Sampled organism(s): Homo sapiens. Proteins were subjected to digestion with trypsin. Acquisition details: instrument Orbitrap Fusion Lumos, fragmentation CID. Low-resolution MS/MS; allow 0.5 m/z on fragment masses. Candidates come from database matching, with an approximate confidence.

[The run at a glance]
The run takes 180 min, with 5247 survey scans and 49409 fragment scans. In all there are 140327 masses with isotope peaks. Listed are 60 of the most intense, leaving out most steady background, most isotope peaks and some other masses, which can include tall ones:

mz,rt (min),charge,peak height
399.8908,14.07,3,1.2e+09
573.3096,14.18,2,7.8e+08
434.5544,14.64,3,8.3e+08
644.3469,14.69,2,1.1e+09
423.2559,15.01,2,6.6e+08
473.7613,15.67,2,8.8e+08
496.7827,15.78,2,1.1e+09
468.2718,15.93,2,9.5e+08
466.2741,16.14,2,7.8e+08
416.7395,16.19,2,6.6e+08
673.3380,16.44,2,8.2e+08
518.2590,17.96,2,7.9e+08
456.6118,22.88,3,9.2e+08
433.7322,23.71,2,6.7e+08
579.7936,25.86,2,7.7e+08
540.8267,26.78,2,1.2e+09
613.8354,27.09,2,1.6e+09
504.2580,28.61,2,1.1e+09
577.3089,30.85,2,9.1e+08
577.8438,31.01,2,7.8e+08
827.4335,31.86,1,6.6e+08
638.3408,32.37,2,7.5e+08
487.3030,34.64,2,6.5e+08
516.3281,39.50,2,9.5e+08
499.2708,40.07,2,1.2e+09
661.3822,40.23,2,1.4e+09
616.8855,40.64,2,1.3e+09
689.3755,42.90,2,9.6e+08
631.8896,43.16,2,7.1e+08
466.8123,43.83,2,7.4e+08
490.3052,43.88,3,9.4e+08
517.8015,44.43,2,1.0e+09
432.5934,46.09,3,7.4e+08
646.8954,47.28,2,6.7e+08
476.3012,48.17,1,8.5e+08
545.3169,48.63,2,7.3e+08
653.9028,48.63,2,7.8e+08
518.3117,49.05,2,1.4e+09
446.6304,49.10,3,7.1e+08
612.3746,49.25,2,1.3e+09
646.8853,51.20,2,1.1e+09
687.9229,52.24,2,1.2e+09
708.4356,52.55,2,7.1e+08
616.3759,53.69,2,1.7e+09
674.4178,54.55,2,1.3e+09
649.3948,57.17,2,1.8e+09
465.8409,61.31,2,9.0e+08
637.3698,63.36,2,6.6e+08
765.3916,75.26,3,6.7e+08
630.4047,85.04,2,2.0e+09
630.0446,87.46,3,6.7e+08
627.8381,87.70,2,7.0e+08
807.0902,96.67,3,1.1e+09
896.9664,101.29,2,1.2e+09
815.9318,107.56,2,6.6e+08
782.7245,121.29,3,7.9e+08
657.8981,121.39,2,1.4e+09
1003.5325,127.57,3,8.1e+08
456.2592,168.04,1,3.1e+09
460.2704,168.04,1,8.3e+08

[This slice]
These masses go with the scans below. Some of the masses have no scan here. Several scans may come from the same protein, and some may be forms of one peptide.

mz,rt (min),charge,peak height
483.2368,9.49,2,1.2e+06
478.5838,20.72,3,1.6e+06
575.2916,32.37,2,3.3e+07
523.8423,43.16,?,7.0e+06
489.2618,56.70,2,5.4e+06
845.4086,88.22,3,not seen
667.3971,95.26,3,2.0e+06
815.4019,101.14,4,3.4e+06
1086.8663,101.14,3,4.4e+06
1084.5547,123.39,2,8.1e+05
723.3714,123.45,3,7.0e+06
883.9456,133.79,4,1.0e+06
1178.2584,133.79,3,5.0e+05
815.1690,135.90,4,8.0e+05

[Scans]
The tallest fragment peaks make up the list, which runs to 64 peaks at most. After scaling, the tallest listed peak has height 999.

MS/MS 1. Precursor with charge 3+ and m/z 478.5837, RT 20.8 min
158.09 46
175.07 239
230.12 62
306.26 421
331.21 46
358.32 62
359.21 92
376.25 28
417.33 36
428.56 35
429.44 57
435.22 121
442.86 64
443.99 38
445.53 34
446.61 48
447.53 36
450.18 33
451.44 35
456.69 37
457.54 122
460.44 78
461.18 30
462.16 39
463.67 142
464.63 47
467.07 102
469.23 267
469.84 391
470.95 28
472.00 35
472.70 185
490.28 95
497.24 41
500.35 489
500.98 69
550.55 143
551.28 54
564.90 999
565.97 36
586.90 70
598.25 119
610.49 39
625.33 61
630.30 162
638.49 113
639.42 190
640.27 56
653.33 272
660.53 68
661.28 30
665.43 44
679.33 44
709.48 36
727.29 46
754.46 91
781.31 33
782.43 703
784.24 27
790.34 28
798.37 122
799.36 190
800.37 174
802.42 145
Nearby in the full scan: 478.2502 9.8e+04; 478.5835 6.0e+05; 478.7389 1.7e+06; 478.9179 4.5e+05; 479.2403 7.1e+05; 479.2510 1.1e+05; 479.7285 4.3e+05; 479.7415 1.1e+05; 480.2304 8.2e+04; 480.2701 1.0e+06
Peak annotations: 175.07 = y1; 306.26 = y2; 435.22 = y3; 679.33 = y5; 358.32 = b1; 442.86 = b5^2; 500.35 = b6^2; 564.90 = b7^2; 630.30 = b8^2; 472.70 = precursor-H2O^3
Shortlist:
* [+229.1629]-QRLQEDEMR	near certain

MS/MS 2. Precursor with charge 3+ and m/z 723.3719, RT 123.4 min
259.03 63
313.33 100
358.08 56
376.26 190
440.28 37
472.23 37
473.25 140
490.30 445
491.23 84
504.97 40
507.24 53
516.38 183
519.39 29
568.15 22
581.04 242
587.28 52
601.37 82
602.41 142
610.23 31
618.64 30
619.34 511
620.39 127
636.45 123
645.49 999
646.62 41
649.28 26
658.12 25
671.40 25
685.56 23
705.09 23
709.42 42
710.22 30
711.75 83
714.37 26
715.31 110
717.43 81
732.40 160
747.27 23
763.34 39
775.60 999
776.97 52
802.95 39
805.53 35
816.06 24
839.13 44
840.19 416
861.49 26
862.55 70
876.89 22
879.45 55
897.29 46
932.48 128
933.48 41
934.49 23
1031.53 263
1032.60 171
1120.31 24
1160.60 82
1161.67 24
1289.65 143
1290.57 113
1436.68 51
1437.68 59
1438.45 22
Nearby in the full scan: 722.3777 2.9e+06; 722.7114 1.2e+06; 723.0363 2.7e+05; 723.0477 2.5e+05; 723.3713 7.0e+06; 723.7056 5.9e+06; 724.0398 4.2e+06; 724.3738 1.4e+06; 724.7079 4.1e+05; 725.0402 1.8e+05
Peak annotations: 376.26 = y1; 490.30 = y2; 619.34 = y3; 732.40 = y4; 879.45 = y5; 504.97 = y6^2; 587.28 = b3; 932.48 = b6; 1031.53 = b7; 516.38 = b7^2; 1160.60 = b8; 581.04 = b8^2; 1289.65 = b9; 645.49 = b9^2; 1436.68 = b10; 775.60 = b11^2; 840.19 = b12^2; 472.23 = y2-H2O; 473.25 = y2-NH3; 601.37 = y3-H2O; 602.41 = y3-NH3; 714.37 = y4-H2O; 861.49 = y5-H2O; 862.55 = y5-NH3; 507.24 = b7-H2O^2; 636.45 = b9-H2O^2; 717.43 = precursor-H2O^3; 491.23 = y2+i; 620.39 = y3+i; 933.48 = b6+i; 1032.60 = b7+i; 1161.67 = b8+i; 1290.57 = b9+i
Shortlist:
* [+229.1629]-DLETDEVEEFLENK[+229.1629]	near certain

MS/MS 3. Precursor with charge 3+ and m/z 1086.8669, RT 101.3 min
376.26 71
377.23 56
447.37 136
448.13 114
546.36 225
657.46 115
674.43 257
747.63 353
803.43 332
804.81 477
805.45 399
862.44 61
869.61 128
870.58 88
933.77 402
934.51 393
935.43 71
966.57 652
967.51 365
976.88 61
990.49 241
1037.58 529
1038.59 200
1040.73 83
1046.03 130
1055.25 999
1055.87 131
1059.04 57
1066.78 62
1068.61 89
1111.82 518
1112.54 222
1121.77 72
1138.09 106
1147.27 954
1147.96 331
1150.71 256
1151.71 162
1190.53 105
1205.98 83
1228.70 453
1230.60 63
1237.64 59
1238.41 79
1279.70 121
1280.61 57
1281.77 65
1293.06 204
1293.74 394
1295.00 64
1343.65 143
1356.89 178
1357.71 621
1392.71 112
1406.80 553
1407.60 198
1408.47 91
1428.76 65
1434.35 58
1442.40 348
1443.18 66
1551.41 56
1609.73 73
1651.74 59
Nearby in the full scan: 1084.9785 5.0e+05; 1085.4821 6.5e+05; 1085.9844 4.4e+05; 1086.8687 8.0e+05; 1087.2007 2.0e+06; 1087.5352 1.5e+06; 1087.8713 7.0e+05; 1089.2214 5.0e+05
Peak annotations: 376.26 = y1; 447.37 = y2; 546.36 = y3; 674.43 = y4; 803.43 = y5; 966.57 = y6; 1037.58 = y7; 1150.71 = y8; 1279.70 = y9; 1392.71 = y10; 862.44 = b5; 1121.77 = b8; 1281.77 = b9; 747.63 = b11^2; 804.81 = b12^2; 869.61 = b13^2; 933.77 = b14^2; 990.49 = b15^2; 1055.25 = b16^2; 1111.82 = b17^2; 1147.27 = b18^2; 1228.70 = b19^2; 1293.06 = b20^2; 1356.89 = b21^2; 1406.80 = b22^2; 1442.40 = b23^2; 657.46 = y4-NH3; 1046.03 = b16-H2O^2; 1138.09 = b18-H2O^2; 1190.53 = y19-NH3^2 or y19-H2O^2; 967.51 = y6+i; 1038.59 = y7+i; 1151.71 = y8+i; 1280.61 = y9+i
Shortlist:
* [+229.1629]-AREEFASTC[+57.0215]PDDEEIELAYEQVAK[+229.1629]	near certain

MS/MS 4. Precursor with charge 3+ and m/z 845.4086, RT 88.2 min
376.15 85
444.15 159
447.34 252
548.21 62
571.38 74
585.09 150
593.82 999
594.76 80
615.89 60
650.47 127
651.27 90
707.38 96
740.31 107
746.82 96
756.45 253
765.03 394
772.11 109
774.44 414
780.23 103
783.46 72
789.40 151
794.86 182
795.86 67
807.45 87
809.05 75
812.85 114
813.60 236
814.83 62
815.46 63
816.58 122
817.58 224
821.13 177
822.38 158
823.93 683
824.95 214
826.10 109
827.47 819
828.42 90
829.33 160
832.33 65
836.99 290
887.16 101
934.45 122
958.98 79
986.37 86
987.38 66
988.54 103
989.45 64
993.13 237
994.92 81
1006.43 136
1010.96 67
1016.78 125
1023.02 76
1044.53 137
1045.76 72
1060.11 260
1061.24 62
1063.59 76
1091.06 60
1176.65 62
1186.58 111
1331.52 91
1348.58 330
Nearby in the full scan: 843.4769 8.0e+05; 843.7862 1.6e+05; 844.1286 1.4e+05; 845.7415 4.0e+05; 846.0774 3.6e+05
Peak annotations: 376.15 = y1; 447.34 = y2; 1186.58 = y9; 593.82 = y9^2; 650.47 = y10^2; 707.38 = y11^2; 765.03 = y12^2; 887.16 = y14^2; 958.98 = y16^2; 1016.78 = y17^2; 1060.11 = y18^2; 1006.43 = b10; 1348.58 = b13; 823.93 = b16^2; 994.92 = b19^2; 1044.53 = b20^2; 988.54 = b10-H2O; 772.11 = b15-H2O^2; 815.46 = b16-H2O^2
Shortlist:
* NSTLSDSGMIDNLPDSPDEVAK[+229.1629]	near certain

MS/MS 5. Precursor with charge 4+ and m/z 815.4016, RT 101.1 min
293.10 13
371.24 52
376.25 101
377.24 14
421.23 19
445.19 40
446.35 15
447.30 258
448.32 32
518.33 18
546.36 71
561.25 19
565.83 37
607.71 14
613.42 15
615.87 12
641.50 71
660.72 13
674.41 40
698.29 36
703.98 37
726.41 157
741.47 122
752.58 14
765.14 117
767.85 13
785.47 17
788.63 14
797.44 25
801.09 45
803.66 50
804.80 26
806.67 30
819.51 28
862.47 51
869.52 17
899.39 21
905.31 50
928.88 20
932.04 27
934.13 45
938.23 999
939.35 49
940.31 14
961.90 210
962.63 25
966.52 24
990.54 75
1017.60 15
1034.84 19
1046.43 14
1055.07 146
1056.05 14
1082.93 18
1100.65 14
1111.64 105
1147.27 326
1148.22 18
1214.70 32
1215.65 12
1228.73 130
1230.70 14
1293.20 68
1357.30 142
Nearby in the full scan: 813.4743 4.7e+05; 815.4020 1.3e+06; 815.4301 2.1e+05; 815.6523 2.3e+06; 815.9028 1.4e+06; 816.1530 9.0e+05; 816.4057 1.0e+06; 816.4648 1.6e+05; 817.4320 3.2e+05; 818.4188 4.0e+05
The same neutral mass as scan 3, in a different charge state and at about the same time. Recurring here: scan 3's b19^2, b20^2, b21^2, y1, y2, y3, y4 and y6.
Peak annotations: 376.25 = y1; 447.30 = y2; 546.36 = y3; 674.41 = y4; 966.52 = y6; 862.47 = b5; 641.50 = b9^2; 934.13 = b14^2; 990.54 = b15^2; 1055.07 = b16^2; 1111.64 = b17^2; 1147.27 = b18^2; 1228.73 = b19^2; 1293.20 = b20^2; 1357.30 = b21^2; 932.04 = y14-H2O^2; 698.29 = b4-NH3; 377.24 = y1+i; 448.32 = y2+i
Shortlist:
* [+229.1629]-AREEFASTC[+57.0215]PDDEEIELAYEQVAK[+229.1629]	near certain

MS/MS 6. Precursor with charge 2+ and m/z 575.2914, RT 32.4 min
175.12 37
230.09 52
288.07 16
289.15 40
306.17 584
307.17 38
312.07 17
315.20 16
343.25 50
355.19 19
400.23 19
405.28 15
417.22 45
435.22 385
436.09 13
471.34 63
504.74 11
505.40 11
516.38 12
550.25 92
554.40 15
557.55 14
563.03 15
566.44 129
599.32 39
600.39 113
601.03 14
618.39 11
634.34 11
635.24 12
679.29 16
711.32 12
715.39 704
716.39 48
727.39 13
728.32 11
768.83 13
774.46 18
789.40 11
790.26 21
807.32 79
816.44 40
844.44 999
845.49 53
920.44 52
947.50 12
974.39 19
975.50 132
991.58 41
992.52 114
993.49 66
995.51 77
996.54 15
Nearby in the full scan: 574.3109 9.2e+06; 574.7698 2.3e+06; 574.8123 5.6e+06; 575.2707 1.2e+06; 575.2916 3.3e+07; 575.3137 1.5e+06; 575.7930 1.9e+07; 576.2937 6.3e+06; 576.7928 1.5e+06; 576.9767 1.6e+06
Relative to scan 1, this peptide measures about 284.16 Da lighter. Recurring here: scan 1's y1, y2 and y3.
Peak annotations: 175.12 = y1; 306.17 = y2; 435.22 = y3; 550.25 = y4; 807.32 = y6; 343.25 = b1; 471.34 = b2; 600.39 = b3; 715.39 = b4; 844.44 = b5; 975.50 = b6; 289.15 = y2-NH3; 417.22 = y3-H2O; 790.26 = y6-NH3; 816.44 = a5; 566.44 = precursor-H2O^2; 436.09 = y3+i; 716.39 = b4+i; 845.49 = b5+i
Shortlist:
* [+229.1629]-LQEDEMR	near certain

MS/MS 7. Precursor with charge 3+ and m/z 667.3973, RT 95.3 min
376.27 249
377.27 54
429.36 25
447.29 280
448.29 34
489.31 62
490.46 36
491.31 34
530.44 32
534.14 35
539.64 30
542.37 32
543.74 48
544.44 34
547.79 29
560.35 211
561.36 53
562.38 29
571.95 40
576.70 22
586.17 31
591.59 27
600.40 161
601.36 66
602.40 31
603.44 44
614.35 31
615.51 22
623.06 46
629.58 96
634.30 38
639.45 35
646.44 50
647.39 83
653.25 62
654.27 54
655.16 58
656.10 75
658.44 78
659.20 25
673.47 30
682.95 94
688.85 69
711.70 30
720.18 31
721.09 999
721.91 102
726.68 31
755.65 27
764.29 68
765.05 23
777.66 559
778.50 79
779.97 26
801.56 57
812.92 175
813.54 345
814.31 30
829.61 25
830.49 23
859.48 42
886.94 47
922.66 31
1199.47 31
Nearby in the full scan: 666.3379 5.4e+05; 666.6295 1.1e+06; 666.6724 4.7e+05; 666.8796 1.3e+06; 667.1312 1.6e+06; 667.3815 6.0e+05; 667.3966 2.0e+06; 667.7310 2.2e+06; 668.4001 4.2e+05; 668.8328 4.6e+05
Peak annotations: 376.27 = y1; 447.29 = y2; 560.35 = y3; 673.47 = y4; 801.56 = y5; 614.35 = b4; 600.40 = b9^2; 721.09 = b11^2; 777.66 = b12^2; 377.27 = y1+i; 448.29 = y2+i; 561.36 = y3+i
Shortlist:
* [+229.1629]-EAALSQEQIQILAK[+229.1629]	near certain

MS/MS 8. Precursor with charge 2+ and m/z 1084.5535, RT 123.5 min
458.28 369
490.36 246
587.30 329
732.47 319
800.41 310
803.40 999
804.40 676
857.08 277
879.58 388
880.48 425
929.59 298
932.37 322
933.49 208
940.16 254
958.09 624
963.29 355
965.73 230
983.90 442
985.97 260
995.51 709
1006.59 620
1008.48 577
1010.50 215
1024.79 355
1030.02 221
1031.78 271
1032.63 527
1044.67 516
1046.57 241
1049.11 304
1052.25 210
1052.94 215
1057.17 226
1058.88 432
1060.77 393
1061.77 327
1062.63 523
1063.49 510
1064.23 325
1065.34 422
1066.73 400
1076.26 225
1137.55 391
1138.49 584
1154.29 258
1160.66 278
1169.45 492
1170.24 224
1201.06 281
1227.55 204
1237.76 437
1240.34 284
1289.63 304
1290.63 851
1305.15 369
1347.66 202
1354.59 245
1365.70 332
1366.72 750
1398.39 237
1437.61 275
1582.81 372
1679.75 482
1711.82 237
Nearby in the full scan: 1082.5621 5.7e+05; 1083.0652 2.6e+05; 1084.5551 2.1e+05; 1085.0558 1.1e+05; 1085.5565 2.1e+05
The same neutral mass as scan 2, in a different charge state and at about the same time. Recurring here: scan 2's b3, b6, b8, b9, y2, y4 and y5.
Peak annotations: 490.36 = y2; 732.47 = y4; 879.58 = y5; 1008.48 = y6; 1137.55 = y7; 1365.70 = y9; 458.28 = b2; 587.30 = b3; 803.40 = b5; 932.37 = b6; 1160.66 = b8; 1289.63 = b9; 1347.66 = y9-H2O; 933.49 = b6+i
Shortlist:
* [+229.1629]-DLETDEVEEFLENK[+229.1629]	near certain

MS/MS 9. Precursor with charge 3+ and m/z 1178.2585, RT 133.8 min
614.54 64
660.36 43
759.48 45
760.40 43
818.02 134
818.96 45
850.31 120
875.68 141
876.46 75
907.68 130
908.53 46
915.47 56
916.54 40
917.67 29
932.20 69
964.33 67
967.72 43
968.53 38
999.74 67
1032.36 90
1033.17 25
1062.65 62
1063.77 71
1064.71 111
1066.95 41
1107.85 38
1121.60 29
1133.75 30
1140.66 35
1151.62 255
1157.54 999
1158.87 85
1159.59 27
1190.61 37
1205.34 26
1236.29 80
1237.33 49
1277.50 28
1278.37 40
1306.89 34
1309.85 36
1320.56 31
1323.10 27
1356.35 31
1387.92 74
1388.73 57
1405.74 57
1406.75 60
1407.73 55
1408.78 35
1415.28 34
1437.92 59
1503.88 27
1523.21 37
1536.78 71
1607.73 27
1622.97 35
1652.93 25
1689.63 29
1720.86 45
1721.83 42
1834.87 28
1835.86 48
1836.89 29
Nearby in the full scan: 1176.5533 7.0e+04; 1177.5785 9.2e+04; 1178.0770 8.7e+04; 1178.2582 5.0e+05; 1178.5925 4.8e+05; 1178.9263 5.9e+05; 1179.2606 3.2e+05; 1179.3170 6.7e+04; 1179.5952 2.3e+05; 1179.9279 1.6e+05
Peak annotations: 759.48 = y7; 915.47 = y9; 1062.65 = y10; 1190.61 = y11; 1406.75 = y13; 1834.87 = y17; 1121.60 = y20^2; 850.31 = b10^2; 907.68 = b11^2; 999.74 = b13^2; 1236.29 = b17^2; 1309.85 = b18^2; 1387.92 = b20^2; 1158.87 = b6-H2O; 916.54 = y9+i; 1407.73 = y13+i
Shortlist:
* [+229.1629]-M[+15.9949]LSELK[+229.1629]DEYDDLAESEQFGVVMGTVPR	near certain

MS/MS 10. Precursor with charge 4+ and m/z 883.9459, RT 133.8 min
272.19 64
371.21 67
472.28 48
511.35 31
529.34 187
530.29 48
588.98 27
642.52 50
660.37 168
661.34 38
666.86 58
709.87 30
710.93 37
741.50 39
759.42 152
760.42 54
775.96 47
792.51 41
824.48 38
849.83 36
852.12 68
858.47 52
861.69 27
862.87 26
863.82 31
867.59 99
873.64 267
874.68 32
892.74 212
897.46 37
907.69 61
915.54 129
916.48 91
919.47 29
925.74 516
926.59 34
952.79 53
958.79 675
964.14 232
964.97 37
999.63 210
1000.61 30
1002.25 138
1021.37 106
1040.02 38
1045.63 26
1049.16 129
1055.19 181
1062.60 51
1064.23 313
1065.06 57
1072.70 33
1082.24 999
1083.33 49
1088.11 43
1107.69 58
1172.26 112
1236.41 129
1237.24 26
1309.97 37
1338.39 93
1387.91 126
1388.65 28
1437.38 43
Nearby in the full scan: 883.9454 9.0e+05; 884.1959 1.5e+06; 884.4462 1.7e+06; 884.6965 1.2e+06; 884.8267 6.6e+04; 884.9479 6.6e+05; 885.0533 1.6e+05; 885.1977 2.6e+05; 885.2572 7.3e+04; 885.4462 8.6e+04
The same neutral mass as scan 9, in a different charge state and at about the same time. Shared peaks include scan 9's b13^2, b17^2, b20^2, y7, y9 and y10.
Peak annotations: 272.19 = y2; 371.21 = y3; 529.34 = y5; 660.37 = y6; 759.42 = y7; 858.47 = y8; 915.54 = y9; 1062.60 = y10; 588.98 = b6^2; 710.93 = b8^2; 792.51 = b9^2; 964.14 = b12^2; 999.63 = b13^2; 1064.23 = b14^2; 1107.69 = b15^2; 1172.26 = b16^2; 1236.41 = b17^2; 1338.39 = b19^2; 1387.91 = b20^2; 1437.38 = b21^2; 511.35 = y5-H2O; 741.50 = y7-H2O; 897.46 = y9-H2O; 1045.63 = y10-NH3; 1055.19 = b14-H2O^2; 530.29 = y5+i; 661.34 = y6+i; 760.42 = y7+i; 916.48 = y9+i
Shortlist:
* [+229.1629]-M[+15.9949]LSELK[+229.1629]DEYDDLAESEQFGVVMGTVPR	near certain

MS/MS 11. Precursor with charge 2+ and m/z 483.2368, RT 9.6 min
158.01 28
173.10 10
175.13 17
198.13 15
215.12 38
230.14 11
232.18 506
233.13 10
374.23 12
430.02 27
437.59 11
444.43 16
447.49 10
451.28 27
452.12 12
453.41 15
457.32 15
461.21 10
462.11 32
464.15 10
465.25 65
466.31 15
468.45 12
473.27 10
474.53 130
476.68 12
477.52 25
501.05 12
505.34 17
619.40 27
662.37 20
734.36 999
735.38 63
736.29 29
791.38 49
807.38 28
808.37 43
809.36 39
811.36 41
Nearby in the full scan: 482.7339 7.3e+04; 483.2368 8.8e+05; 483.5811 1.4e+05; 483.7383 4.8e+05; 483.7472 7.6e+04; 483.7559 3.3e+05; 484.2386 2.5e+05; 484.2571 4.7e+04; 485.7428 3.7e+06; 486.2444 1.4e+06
Peak annotations: 232.18 = y2; 619.40 = b4; 734.36 = b5; 791.38 = b6; 215.12 = y2-NH3; 662.37 = y6-NH3; 474.53 = precursor-H2O^2; 735.38 = b5+i
Shortlist:
* [+229.1629]-GSMNDGR	near certain

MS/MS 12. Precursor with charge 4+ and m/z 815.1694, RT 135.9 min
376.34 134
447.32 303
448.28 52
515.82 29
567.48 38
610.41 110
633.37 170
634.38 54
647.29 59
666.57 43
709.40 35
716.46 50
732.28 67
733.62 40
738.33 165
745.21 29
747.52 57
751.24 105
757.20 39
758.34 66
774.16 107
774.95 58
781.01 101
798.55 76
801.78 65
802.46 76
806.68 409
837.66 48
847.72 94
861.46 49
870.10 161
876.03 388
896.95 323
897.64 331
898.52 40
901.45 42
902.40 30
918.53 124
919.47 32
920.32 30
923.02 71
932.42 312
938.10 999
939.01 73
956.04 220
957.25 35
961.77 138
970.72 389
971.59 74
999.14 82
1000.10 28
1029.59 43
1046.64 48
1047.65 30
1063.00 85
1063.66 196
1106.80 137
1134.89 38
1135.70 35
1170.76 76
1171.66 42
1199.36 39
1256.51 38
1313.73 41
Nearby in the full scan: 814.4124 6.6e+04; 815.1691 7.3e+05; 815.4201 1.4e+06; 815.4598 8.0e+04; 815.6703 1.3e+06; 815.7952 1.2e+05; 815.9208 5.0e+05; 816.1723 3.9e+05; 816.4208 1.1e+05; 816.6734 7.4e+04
Peak annotations: nothing assigned
Shortlist: not identified

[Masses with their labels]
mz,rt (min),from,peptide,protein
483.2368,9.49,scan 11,[+229.1629]-GSMNDGR,SSRP1
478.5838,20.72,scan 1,[+229.1629]-QRLQEDEMR,UBXN1
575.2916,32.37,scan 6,[+229.1629]-LQEDEMR,UBXN1
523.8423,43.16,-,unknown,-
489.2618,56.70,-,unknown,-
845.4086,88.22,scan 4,NSTLSDSGMIDNLPDSPDEVAK[+229.1629],SH3BP4
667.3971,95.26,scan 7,[+229.1629]-EAALSQEQIQILAK[+229.1629],BACH1
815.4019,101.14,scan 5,[+229.1629]-AREEFASTC[+57.0215]PDDEEIELAYEQVAK[+229.1629],CLIC1
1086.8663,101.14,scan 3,[+229.1629]-AREEFASTC[+57.0215]PDDEEIELAYEQVAK[+229.1629],CLIC1
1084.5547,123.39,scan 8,[+229.1629]-DLETDEVEEFLENK[+229.1629],BACH1
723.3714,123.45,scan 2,[+229.1629]-DLETDEVEEFLENK[+229.1629],BACH1
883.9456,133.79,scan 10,[+229.1629]-M[+15.9949]LSELK[+229.1629]DEYDDLAESEQFGVVMGTVPR,DIAPH1
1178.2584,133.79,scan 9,[+229.1629]-M[+15.9949]LSELK[+229.1629]DEYDDLAESEQFGVVMGTVPR,DIAPH1
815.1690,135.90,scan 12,unknown,-

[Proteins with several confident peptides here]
- Scans 1 and 6: 2 peptides of UBX domain-containing protein 1 (UBXN1, Q04323). These scans cover residues 136-144 of its 297 residues.
- Scans 2, 7 and 8: 2 peptides of Transcription regulator protein BACH1 (BACH1, O14867). These scans cover residues 164-177 and 627-640 of its 736 residues.